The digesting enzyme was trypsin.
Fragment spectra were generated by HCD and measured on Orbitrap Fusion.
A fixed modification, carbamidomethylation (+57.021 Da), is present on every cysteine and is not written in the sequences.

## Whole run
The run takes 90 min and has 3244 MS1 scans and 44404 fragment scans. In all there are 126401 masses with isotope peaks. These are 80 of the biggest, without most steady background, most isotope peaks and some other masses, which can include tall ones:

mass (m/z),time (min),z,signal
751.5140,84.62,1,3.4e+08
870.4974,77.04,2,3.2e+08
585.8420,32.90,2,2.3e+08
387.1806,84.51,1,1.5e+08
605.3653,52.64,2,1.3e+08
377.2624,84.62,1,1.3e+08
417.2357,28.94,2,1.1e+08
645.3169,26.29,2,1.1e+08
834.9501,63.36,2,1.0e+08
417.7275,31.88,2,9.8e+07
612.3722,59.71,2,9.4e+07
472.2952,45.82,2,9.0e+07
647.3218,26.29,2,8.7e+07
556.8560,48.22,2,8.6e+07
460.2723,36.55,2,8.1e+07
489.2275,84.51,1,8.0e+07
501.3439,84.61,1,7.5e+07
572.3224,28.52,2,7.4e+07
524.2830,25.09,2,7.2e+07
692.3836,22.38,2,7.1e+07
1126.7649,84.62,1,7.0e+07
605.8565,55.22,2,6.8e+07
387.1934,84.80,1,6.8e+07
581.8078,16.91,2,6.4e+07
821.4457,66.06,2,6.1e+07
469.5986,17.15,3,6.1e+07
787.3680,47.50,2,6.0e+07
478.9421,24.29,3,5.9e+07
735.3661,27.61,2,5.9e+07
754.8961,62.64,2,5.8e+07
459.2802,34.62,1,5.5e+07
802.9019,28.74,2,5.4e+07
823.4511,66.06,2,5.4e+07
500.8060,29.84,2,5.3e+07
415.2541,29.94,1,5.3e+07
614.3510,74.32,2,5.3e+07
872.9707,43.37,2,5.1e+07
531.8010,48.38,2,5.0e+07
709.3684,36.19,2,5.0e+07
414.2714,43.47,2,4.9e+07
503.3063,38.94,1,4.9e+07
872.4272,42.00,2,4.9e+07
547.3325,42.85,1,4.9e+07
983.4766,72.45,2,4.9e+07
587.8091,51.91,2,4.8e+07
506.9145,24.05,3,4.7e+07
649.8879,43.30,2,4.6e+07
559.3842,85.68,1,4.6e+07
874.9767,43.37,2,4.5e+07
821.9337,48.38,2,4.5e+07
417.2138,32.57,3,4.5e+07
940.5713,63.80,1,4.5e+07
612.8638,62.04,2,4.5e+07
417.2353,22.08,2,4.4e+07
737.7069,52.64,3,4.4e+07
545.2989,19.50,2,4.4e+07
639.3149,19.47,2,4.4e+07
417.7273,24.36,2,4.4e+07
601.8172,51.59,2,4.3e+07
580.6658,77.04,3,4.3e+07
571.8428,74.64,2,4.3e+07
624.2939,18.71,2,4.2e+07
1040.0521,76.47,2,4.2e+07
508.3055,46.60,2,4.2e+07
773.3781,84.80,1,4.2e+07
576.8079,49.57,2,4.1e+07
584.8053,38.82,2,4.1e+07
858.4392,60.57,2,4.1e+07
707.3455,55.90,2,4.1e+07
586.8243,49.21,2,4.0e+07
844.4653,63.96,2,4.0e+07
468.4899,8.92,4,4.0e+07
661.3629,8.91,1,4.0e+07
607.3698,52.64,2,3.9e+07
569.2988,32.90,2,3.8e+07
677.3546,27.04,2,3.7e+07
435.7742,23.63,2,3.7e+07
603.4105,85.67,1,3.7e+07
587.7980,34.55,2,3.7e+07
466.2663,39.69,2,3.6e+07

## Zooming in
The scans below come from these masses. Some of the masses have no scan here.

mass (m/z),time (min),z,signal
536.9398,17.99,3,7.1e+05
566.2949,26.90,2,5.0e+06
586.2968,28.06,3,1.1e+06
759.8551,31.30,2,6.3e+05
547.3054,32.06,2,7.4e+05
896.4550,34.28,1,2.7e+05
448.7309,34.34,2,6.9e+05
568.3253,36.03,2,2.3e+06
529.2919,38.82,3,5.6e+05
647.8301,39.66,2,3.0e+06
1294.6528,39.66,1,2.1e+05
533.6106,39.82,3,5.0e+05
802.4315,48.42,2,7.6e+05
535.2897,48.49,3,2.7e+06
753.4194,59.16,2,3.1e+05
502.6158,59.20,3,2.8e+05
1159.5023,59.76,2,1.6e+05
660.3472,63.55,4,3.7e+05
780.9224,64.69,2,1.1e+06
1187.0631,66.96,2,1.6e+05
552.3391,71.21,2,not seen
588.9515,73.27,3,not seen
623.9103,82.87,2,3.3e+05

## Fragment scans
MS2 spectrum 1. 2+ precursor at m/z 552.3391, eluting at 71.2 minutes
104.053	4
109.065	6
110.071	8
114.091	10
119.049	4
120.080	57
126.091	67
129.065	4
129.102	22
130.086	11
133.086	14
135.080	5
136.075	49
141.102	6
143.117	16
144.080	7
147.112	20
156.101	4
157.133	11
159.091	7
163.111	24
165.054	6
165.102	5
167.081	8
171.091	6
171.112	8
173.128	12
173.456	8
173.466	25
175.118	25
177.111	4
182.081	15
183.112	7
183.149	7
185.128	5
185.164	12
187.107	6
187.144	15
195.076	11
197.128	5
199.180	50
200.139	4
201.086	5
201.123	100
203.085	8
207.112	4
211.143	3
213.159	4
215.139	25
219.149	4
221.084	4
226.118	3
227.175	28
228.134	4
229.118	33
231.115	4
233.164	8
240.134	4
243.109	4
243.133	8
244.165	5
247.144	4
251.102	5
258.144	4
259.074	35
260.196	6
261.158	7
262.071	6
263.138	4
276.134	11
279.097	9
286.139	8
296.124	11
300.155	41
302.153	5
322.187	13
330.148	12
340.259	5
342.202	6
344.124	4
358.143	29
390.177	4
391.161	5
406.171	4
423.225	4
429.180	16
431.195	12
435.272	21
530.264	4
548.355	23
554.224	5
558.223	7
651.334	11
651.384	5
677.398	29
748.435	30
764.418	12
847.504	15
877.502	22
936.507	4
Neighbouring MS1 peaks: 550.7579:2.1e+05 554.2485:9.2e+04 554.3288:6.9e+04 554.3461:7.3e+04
Peaks accounted for: 120.08 -> Imm-F | 129.10 -> y1-H2O | 130.09 -> y1-NH3 | 147.11 -> y1 | 199.18 -> a2 | 227.18 -> b2 | 258.14 -> y2-H2O | 340.26 -> b3 | 423.23 -> y3 | 651.33 -> y5 | 764.42 -> y6 | 877.50 -> y7
Ranking:
#1 LIIILDFEK (almost certain, 98%)

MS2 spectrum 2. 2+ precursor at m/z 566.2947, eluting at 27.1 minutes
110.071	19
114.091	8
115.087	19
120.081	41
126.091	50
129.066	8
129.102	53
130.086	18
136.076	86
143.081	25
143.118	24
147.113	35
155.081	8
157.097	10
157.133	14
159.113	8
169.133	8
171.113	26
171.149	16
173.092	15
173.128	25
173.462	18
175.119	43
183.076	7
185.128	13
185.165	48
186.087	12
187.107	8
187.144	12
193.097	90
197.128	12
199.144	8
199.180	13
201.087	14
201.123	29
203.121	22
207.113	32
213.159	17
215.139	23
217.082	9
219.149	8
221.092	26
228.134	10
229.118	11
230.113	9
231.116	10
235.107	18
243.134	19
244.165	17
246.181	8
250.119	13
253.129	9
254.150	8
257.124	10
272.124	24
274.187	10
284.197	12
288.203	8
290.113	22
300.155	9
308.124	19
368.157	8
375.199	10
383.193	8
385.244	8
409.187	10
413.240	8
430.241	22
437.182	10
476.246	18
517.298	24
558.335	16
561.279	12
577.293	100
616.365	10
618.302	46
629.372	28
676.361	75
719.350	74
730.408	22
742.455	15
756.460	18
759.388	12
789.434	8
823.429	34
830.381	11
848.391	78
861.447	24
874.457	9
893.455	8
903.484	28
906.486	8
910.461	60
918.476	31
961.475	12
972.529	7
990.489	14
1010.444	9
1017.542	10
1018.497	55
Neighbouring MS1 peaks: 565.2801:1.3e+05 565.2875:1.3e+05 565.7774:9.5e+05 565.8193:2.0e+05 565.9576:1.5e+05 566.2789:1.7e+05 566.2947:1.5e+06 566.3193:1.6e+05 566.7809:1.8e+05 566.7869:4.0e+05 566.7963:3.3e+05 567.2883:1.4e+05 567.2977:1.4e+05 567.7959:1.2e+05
Peaks accounted for: 143.12 -> a2 | 171.11 -> b2 | 175.12 -> y1 | 284.20 -> b3 | 385.24 -> a4 | 413.24 -> b4 | 430.24 -> y4 | 561.28 -> y5 | 618.30 -> y6 | 719.35 -> y7 | 830.38 -> y8-H2O | 848.39 -> y8 | 961.48 -> y9 | 1018.50 -> y10
Ranking:
#1 IGIETGMGPTR (almost certain, 99%)
Further peaks fit a co-eluting peptide: GYSFVTTAER/2 at m/z 565.78, with 221.09 -> b2 | 308.12 -> b3 | 375.20 -> y3 | 476.25 -> y4 | 577.29 -> y5 | 676.36 -> y6 | 823.43 -> y7 | 910.46 -> y8

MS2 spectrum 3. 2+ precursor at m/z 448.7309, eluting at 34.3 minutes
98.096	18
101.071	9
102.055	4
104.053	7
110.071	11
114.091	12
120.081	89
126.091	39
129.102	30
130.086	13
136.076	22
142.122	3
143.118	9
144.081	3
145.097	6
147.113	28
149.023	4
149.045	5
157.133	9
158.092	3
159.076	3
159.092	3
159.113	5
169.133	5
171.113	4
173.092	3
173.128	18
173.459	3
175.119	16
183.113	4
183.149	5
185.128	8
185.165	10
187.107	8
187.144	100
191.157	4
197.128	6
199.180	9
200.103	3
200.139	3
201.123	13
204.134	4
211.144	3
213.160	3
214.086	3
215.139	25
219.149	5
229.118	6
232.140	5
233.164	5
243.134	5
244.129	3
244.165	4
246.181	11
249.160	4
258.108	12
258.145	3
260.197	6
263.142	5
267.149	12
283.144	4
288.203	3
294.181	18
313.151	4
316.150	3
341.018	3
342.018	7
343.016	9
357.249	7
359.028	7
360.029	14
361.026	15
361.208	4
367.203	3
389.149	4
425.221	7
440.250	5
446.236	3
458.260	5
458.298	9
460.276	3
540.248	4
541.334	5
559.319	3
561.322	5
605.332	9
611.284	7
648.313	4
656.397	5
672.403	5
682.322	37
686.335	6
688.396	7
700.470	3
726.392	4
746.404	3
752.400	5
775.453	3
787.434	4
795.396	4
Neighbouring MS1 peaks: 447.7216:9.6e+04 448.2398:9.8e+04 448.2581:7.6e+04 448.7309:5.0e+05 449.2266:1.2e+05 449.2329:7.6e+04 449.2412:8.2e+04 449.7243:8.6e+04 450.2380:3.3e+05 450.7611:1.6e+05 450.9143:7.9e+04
Peaks accounted for: 104.05 -> Imm-M | 120.08 -> Imm-F | 129.10 -> y1-H2O | 130.09 -> y1-NH3 | 147.11 -> y1 | 187.14 -> a2 | 197.13 -> b2-H2O | 215.14 -> b2 | 258.11 -> internal AAD | 294.18 -> y2 | 389.15 -> internal AADM | 425.22 -> y3 | 540.25 -> y4 | 611.28 -> y5 | 682.32 -> y6
Ranking:
#1 TLAADMFK (almost certain, 99%)

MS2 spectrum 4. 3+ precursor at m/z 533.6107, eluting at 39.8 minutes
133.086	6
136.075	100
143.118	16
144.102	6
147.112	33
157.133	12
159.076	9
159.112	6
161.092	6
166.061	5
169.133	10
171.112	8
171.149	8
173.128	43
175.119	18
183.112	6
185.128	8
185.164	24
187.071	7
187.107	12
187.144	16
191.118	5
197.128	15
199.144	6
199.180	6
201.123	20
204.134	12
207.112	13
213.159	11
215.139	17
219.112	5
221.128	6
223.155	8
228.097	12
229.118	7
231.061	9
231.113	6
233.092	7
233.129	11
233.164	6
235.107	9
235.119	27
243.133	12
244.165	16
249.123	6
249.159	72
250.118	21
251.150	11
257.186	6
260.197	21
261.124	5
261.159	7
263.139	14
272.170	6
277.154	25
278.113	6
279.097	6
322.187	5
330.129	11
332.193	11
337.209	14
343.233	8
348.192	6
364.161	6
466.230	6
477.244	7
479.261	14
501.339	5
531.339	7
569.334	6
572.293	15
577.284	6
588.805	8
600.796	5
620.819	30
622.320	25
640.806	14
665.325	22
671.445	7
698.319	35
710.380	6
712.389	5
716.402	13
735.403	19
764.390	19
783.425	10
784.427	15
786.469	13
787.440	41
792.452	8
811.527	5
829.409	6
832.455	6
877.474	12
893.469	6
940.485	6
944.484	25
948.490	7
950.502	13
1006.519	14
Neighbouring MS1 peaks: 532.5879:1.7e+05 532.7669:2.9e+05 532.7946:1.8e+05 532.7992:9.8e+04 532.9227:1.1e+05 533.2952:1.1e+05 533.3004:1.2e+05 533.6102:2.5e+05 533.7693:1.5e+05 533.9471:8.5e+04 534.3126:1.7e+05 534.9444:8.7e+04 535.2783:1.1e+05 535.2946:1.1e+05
Peaks accounted for: 147.11 -> y1 | 187.11 -> y2-NH3 | 204.13 -> y2 | 228.10 -> b3-H2O | 332.19 -> y4 | 479.26 -> y5 | 572.29 -> y11++ | 620.82 -> y12++ | 665.33 -> y7 | 764.39 -> y8 | 877.47 -> y9 | 1006.52 -> y10
Ranking:
#1 GSTIPHEIVGEFGAGK (almost certain, 99%)

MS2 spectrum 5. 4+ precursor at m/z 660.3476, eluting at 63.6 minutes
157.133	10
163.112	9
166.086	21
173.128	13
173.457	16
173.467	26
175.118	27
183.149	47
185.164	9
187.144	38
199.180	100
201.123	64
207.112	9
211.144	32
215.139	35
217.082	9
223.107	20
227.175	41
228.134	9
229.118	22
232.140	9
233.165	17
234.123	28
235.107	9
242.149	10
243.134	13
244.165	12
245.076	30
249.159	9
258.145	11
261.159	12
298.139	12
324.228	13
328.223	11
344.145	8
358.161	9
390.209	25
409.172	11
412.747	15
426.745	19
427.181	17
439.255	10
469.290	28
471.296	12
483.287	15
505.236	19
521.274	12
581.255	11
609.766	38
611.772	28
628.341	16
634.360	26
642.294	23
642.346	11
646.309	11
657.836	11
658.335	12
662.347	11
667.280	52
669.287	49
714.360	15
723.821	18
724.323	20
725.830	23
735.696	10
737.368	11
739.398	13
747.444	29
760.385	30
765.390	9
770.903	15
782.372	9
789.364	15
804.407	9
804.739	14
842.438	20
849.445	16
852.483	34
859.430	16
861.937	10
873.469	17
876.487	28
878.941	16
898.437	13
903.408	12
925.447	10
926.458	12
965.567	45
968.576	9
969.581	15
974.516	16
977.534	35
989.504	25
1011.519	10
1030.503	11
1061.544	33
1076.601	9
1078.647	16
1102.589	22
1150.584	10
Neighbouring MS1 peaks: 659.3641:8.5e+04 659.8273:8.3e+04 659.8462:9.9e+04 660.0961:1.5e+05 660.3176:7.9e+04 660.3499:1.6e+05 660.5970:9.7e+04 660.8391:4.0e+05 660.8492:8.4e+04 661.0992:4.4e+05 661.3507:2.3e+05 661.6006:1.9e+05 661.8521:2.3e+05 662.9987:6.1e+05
Peaks accounted for: 175.12 -> y1 | 199.18 -> a2 | 227.18 -> b2 | 324.23 -> b3 | 390.21 -> y3 | 439.26 -> internal PLLD | 483.29 -> b9++ | 505.24 -> y4 | 581.26 -> y10++ | 609.77 -> y11++ | 642.29 -> y5 | 667.28 -> y12++ | 723.82 -> y13++ | 724.32 -> y13++ isotope | 789.36 -> y6 | 804.41 -> y22+++ | 804.74 -> y22+++ isotope | 903.41 -> y7 | 965.57 -> b9 | 1078.65 -> b10
Ranking:
#1 LLPLLDKGDILIDGGNSNFHDTNR selected as M+1 (almost certain, 99%)

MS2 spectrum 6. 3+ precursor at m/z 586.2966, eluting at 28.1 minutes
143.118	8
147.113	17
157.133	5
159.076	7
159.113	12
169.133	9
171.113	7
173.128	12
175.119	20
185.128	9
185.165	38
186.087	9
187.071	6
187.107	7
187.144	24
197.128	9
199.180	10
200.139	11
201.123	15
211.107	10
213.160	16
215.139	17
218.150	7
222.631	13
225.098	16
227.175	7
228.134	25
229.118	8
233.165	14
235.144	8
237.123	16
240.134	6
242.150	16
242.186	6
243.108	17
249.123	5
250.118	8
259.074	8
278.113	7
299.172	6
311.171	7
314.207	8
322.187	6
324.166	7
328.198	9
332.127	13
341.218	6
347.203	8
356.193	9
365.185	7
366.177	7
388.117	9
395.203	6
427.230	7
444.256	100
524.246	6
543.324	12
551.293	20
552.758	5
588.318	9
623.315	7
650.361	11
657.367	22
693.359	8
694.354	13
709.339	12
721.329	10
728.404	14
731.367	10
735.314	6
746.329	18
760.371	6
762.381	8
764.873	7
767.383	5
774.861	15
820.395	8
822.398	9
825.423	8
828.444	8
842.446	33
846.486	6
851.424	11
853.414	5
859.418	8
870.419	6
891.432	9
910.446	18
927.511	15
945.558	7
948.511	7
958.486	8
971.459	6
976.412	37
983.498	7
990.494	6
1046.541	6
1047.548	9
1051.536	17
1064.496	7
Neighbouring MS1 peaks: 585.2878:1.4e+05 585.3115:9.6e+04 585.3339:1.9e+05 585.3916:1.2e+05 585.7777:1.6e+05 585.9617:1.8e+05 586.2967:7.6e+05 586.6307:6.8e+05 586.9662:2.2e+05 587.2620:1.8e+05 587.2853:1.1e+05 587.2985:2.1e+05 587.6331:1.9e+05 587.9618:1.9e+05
Peaks accounted for: 147.11 -> y1 | 200.14 -> a2 | 211.11 -> b2-NH3 | 228.13 -> b2 | 341.22 -> b3 | 365.19 -> y3 | 524.25 -> y10-NH3++ | 693.36 -> y7 | 764.87 -> y14++ | 820.40 -> y15-NH3++ | 822.40 -> y8 | 1064.50 -> y10
Ranking:
#1 VQIDHVQNEGSALSMK selected as M+1 (more likely than not, 75%)
#2 something else (less likely, 25%)

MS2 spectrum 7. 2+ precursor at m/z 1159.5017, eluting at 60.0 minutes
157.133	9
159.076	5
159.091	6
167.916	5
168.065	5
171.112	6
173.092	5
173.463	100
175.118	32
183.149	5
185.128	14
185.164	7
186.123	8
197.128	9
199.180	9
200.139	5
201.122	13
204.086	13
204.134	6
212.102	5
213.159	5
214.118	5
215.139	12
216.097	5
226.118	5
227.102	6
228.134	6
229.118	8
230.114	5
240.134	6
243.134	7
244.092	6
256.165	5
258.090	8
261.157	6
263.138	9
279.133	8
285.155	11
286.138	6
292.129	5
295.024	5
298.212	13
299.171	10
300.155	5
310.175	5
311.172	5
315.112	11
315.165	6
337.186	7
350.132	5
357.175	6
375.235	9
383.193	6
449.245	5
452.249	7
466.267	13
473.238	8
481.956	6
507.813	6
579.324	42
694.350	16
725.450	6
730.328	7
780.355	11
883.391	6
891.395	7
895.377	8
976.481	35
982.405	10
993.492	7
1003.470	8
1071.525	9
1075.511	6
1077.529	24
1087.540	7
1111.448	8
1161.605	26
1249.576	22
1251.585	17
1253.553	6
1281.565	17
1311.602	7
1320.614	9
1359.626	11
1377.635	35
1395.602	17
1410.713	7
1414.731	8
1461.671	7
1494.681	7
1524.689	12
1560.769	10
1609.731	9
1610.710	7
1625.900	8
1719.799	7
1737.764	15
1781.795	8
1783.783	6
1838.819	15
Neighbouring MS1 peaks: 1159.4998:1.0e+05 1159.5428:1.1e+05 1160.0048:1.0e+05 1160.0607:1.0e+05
Peaks accounted for: 173.09 -> b2 | 175.12 -> y1 | 244.09 -> internal AGD | 292.13 -> internal GFS | 315.11 -> internal CGP | 375.24 -> y3 | 579.32 -> y5 | 694.35 -> y6 | 891.40 -> y17++ | 976.48 -> y9 | 1077.53 -> y10 | 1249.58 -> y12 | 1320.61 -> y13 | 1359.63 -> y14-H2O | 1377.64 -> y14 | 1781.80 -> y17 | 1838.82 -> y18
Ranking:
#1 TAFCGPCFGAGDTPANN[Deamidated]GFSIR (almost certain, 99%)

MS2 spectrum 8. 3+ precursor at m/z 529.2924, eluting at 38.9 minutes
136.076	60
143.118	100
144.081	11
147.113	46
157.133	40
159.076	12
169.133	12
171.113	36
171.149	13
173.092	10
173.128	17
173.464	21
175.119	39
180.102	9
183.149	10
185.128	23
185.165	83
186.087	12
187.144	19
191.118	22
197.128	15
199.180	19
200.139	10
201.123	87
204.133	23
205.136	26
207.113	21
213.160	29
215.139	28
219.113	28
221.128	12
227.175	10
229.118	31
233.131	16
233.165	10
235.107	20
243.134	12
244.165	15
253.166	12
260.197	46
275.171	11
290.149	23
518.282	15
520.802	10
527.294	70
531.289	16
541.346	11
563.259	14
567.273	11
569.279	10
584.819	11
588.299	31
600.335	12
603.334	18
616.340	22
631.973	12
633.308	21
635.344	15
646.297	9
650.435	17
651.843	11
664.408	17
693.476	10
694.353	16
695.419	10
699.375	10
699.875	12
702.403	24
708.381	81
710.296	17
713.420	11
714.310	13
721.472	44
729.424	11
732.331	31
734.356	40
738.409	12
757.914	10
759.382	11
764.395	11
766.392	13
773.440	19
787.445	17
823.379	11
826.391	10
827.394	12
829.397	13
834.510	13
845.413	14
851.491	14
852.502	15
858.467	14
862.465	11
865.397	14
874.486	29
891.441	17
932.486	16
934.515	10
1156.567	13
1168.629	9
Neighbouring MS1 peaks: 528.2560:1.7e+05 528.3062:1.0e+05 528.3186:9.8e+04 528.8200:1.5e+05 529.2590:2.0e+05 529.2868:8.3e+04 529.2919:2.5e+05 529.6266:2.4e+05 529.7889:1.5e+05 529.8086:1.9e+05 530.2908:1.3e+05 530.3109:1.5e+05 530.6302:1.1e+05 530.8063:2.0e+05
Peaks accounted for: 143.12 -> a2 | 147.11 -> y1 | 171.11 -> b2 | 260.20 -> y2 | 518.28 -> y4 | 633.31 -> y5 | 650.44 -> b6 | 651.84 -> y11++ | 693.48 -> a7 | 699.38 -> y12-H2O++ | 699.88 -> y12-H2O++ isotope | 708.38 -> y12++ | 721.47 -> b7 | 734.36 -> y6 | 757.91 -> y13++ | 865.40 -> y7
Ranking:
#1 AVIRPIAMTDEELK (almost certain, 99%)

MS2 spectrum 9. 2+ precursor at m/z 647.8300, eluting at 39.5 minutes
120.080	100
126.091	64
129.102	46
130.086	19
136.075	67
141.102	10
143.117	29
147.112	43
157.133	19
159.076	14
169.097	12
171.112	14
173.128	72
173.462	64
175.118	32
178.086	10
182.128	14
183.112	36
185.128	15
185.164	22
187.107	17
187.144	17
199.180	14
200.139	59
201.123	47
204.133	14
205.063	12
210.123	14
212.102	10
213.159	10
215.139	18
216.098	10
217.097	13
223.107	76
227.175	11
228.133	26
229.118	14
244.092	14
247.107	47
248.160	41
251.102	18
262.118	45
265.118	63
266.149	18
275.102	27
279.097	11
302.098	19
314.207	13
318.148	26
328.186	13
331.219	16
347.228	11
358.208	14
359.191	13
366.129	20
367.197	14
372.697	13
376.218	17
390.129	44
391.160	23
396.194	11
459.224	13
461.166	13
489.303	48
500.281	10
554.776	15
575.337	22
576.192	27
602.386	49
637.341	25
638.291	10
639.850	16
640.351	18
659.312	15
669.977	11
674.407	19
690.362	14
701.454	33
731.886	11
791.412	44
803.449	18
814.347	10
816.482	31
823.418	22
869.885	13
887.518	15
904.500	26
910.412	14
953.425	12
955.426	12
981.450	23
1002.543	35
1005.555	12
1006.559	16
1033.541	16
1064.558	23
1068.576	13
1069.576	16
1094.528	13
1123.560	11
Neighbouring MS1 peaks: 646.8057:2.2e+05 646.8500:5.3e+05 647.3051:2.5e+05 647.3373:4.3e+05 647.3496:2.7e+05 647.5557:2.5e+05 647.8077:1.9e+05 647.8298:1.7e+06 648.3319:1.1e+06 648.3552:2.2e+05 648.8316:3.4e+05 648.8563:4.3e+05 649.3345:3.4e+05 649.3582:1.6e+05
Peaks accounted for: 129.10 -> y1-H2O | 130.09 -> y1-NH3 | 136.08 -> Imm-Y | 147.11 -> y1 | 248.16 -> y2 | 265.12 -> a2 | 275.10 -> b2-H2O | 302.10 -> internal DAD | 328.19 -> internal DVI | 358.21 -> y3-H2O | 359.19 -> y3-NH3 | 376.22 -> y3 | 390.13 -> b3-H2O | 461.17 -> b4-H2O | 489.30 -> y4 | 576.19 -> b5-H2O | 602.39 -> y5 | 701.45 -> y6 | 816.48 -> y7 | 887.52 -> y8 | 1002.54 -> y9
Ranking:
#1 EYDADVILQTK (almost certain, 99%)

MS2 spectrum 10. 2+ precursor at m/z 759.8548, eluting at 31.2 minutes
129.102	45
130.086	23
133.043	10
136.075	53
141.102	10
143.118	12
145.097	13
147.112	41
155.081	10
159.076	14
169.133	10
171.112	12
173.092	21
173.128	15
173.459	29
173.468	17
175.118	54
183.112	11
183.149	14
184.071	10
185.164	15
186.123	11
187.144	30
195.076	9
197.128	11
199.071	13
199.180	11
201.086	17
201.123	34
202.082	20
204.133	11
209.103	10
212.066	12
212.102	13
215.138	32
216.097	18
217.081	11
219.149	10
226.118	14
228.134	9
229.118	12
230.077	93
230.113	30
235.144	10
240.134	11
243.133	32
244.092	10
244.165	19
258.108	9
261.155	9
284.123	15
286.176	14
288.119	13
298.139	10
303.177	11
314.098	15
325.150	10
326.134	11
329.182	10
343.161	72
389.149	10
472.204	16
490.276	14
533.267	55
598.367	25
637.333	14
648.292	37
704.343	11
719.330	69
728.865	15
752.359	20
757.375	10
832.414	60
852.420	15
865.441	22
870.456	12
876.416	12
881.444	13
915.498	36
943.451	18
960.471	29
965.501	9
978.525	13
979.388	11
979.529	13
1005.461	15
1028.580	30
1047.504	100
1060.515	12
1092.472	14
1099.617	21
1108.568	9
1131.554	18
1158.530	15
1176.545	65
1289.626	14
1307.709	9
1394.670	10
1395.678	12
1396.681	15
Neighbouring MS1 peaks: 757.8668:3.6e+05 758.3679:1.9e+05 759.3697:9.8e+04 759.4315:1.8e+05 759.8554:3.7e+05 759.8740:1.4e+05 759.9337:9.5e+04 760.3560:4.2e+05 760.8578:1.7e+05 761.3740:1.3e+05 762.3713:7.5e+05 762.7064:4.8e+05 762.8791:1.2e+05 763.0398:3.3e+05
Peaks accounted for: nothing assigned
Ranking: none found

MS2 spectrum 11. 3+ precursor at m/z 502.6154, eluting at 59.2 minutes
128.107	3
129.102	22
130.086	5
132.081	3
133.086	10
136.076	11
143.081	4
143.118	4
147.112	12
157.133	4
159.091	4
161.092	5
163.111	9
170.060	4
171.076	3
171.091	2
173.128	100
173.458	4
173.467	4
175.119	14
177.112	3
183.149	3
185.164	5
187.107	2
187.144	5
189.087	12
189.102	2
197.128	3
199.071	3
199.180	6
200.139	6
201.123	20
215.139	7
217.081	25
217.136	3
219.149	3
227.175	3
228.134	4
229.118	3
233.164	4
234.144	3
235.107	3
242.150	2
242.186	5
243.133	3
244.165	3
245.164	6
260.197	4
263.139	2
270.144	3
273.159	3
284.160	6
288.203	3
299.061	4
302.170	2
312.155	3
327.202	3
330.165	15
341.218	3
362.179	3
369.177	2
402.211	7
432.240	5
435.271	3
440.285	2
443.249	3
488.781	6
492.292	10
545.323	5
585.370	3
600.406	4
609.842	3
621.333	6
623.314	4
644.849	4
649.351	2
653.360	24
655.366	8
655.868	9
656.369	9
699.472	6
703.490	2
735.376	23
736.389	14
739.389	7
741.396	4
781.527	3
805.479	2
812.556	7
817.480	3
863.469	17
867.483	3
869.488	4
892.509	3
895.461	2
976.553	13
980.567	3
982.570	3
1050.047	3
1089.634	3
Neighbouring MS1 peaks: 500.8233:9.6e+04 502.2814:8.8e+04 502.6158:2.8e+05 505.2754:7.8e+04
Peaks accounted for: 173.13 -> a2 | 175.12 -> y1 | 201.12 -> b2 | 270.14 -> b3-H2O | 288.20 -> y2 | 312.16 -> internal LSE-H2O | 330.17 -> internal LSE | 432.24 -> y7++ | 435.27 -> y3 | 443.25 -> internal LSEI | 488.78 -> y8++ | 492.29 -> y4 | 545.32 -> y9++ | 609.84 -> y10++ | 621.33 -> y5 | 644.85 -> y11-NH3++ | 653.36 -> y11++ | 735.38 -> y6 | 863.47 -> y7 | 867.48 -> b8-H2O | 976.55 -> y8 | 1089.63 -> y9
Ranking:
#1 SLSEILKNEGFIR (almost certain, 99%)

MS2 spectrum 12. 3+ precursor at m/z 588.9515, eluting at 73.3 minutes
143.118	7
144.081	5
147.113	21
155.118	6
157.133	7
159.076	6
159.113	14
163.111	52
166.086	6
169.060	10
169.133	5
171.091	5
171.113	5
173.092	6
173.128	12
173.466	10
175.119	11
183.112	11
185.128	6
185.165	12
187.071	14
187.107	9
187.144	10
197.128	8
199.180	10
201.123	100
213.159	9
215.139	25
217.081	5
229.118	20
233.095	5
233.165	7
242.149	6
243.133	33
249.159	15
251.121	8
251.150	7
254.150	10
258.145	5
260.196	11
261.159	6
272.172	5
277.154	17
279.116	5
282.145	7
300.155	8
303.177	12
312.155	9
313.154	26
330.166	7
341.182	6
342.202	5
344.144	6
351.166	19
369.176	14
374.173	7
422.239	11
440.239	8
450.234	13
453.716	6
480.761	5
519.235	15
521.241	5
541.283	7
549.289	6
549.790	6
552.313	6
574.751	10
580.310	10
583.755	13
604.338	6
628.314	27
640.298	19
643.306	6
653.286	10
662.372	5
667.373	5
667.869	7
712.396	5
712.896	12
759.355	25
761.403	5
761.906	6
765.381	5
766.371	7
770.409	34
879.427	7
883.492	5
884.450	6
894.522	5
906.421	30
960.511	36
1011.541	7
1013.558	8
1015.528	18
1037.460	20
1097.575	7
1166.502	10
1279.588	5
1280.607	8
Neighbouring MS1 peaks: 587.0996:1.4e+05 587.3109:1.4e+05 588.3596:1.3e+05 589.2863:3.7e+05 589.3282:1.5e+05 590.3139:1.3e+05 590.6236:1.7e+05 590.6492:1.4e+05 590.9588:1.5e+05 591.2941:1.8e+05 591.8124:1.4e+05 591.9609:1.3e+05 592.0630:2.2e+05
Peaks accounted for: 159.08 -> a2 | 169.06 -> b2-H2O | 175.12 -> y1 | 187.07 -> b2 | 258.15 -> internal GLS | 282.15 -> b3-H2O | 300.16 -> b3 | 303.18 -> y3 | 342.20 -> internal VLE | 369.18 -> b4-H2O | 374.17 -> internal LEM | 440.24 -> y4 | 453.72 -> y8++ | 519.24 -> y9++ | 521.24 -> internal LEMF | 541.28 -> y5 | 574.75 -> y10-H2O++ | 583.76 -> y10++ | 628.31 -> y6 | 640.30 -> y11++ | 759.36 -> y7 | 906.42 -> y8 | 1037.46 -> y9 | 1166.50 -> y10 | 1279.59 -> y11
Ranking:
#1 EGLSVLEMFMSTHGAR (almost certain, 99%)

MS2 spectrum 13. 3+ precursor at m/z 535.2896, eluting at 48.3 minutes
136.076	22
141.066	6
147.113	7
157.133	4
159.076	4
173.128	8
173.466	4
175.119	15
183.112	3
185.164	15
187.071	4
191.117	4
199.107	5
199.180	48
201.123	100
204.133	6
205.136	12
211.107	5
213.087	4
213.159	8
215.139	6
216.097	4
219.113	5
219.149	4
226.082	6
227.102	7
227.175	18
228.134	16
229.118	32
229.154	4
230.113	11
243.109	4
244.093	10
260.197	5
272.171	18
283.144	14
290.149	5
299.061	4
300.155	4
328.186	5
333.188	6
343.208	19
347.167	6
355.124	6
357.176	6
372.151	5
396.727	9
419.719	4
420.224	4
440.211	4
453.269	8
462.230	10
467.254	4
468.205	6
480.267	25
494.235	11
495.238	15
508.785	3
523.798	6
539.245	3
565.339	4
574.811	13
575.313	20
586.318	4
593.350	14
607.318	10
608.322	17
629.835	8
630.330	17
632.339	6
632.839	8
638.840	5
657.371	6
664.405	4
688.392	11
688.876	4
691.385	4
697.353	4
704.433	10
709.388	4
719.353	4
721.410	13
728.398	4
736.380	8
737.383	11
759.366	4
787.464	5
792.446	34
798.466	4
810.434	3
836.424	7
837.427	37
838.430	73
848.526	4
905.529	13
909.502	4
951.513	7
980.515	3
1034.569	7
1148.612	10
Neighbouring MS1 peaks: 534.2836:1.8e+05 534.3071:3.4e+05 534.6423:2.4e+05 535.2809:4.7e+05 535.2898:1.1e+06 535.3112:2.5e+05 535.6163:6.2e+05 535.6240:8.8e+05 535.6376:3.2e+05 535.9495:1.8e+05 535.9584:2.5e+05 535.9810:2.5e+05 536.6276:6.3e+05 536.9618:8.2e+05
Peaks accounted for: 175.12 -> y1 | 201.12 -> a2 | 211.11 -> b2-H2O | 229.12 -> b2 | 272.17 -> y2 | 328.19 -> b3 | 343.21 -> y3 | 357.18 -> internal NEI | 372.15 -> internal QNE | 396.73 -> y7++ | 453.27 -> y8++ | 480.27 -> y4 | 508.79 -> y9-H2O++ | 574.81 -> y10++ | 593.35 -> y5 | 629.84 -> y11-H2O++ | 630.33 -> y11-NH3++ | 638.84 -> y11++ | 721.41 -> y6 | 792.45 -> y7 | 905.53 -> y8 | 1034.57 -> y9 | 1148.61 -> y10
Ranking:
#1 DIVQNEIAQIHAPR (almost certain, 99%)

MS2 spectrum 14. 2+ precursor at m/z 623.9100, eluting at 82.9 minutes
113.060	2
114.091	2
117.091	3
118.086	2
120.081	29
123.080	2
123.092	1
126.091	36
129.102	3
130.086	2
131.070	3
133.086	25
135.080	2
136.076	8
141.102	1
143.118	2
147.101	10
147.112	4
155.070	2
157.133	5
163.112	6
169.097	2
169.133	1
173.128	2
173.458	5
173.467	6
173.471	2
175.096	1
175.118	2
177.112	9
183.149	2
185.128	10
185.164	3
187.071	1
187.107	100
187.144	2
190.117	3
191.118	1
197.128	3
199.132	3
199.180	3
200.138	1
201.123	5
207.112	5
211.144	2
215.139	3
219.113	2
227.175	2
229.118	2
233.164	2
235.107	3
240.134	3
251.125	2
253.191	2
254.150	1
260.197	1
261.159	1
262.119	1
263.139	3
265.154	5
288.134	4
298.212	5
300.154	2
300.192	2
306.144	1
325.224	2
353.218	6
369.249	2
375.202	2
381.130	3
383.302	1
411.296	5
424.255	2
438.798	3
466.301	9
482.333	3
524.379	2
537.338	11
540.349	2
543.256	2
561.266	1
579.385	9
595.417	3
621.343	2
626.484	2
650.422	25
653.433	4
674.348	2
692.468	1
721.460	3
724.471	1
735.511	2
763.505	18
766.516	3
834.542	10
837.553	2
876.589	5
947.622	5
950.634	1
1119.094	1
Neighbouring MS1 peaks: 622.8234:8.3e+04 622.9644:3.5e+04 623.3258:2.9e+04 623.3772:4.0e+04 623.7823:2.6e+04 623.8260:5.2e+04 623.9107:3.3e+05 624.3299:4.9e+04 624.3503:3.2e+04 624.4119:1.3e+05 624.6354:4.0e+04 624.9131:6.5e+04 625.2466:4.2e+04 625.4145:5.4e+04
Peaks accounted for: 157.13 -> a2 | 169.10 -> y2-H2O | 185.13 -> b2 | 187.11 -> y2 | 240.13 -> internal PAA | 298.21 -> b3 | 300.19 -> y3 | 353.22 -> y4-H2O | 369.25 -> internal AALL | 411.30 -> internal ALLL | 466.30 -> b5 | 537.34 -> b6 | 579.39 -> internal PAALLL | 650.42 -> b7 | 735.51 -> a8 | 763.51 -> b8 | 876.59 -> b9 | 947.62 -> b10
Ranking:
#1 IAIPAALLLAIPA (almost certain, 99%)

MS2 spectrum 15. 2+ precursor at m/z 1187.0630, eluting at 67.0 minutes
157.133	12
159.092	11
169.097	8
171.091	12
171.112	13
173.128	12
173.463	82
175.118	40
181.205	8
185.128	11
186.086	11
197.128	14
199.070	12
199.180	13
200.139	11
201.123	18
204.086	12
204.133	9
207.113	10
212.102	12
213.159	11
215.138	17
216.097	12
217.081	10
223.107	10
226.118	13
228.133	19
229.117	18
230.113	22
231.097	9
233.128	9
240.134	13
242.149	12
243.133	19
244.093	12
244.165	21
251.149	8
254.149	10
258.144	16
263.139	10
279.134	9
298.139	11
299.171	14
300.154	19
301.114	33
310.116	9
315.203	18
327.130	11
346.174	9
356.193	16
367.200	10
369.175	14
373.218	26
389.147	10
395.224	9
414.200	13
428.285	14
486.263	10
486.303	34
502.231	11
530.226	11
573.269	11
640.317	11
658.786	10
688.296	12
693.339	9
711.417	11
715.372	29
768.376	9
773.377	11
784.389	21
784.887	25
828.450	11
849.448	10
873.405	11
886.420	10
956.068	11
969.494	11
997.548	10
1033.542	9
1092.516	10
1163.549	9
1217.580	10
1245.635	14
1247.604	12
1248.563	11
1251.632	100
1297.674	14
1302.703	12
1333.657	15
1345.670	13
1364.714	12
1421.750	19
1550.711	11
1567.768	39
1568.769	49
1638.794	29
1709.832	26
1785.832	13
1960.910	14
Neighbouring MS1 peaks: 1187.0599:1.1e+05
Peaks accounted for: 186.09 -> b2 | 228.13 -> internal IGG | 301.11 -> b3 | 356.19 -> y3-NH3 | 373.22 -> y3 | 414.20 -> b4 | 486.30 -> y4 | 715.37 -> y7 | 828.45 -> y8 | 1251.63 -> y11 | 1364.71 -> y12 | 1421.75 -> y13 | 1638.79 -> y15 | 1709.83 -> y16
Ranking:
#1 GQDISYAGCGLPYYIGGDIPSR[Methyl] (more likely than not, 65%)
#2 something else (less likely, 35%)

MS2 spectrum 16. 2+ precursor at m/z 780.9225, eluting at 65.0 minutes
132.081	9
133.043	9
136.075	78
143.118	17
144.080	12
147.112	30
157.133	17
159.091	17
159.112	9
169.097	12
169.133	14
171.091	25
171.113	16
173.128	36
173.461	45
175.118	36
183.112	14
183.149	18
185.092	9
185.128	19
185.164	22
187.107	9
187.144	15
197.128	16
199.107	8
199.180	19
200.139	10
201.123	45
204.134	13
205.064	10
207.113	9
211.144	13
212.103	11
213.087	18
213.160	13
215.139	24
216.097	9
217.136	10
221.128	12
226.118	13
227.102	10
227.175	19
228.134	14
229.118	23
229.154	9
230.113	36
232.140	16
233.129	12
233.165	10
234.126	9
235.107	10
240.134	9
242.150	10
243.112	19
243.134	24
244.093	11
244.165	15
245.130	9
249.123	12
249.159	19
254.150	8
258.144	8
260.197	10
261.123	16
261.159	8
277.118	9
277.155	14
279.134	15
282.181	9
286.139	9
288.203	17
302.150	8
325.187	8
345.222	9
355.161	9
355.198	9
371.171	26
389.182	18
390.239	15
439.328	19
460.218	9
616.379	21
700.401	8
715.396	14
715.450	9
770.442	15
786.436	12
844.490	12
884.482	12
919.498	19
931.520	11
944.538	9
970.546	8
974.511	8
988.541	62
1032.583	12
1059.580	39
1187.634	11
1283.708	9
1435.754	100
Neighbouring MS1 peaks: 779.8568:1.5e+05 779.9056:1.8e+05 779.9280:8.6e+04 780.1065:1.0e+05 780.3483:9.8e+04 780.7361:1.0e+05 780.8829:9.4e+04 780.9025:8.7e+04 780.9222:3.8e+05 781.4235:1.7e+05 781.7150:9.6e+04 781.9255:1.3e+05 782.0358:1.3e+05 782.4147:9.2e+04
Peaks accounted for: nothing assigned
Ranking: no confident match

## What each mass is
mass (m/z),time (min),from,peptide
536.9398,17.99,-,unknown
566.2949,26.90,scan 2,IGIETGMGPTR
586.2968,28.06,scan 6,VQIDHVQNEGSALSMK selected as M+1 (uncertain)
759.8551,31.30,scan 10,unknown
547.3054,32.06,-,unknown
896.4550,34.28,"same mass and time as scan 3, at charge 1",TLAADMFK
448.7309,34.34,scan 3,TLAADMFK
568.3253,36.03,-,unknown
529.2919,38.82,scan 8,AVIRPIAMTDEELK
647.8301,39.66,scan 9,EYDADVILQTK
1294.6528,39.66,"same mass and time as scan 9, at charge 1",EYDADVILQTK
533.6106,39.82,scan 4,GSTIPHEIVGEFGAGK
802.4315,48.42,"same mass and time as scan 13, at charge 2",DIVQNEIAQIHAPR
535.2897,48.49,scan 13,DIVQNEIAQIHAPR
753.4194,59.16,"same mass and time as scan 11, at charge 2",SLSEILKNEGFIR
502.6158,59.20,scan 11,SLSEILKNEGFIR
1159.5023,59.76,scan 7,TAFCGPCFGAGDTPANN[Deamidated]GFSIR
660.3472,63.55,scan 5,LLPLLDKGDILIDGGNSNFHDTNR selected as M+1
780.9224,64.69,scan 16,unknown
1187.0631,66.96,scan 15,GQDISYAGCGLPYYIGGDIPSR[Methyl] (uncertain)
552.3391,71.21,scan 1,LIIILDFEK
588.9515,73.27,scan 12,EGLSVLEMFMSTHGAR
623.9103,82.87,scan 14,IAIPAALLLAIPA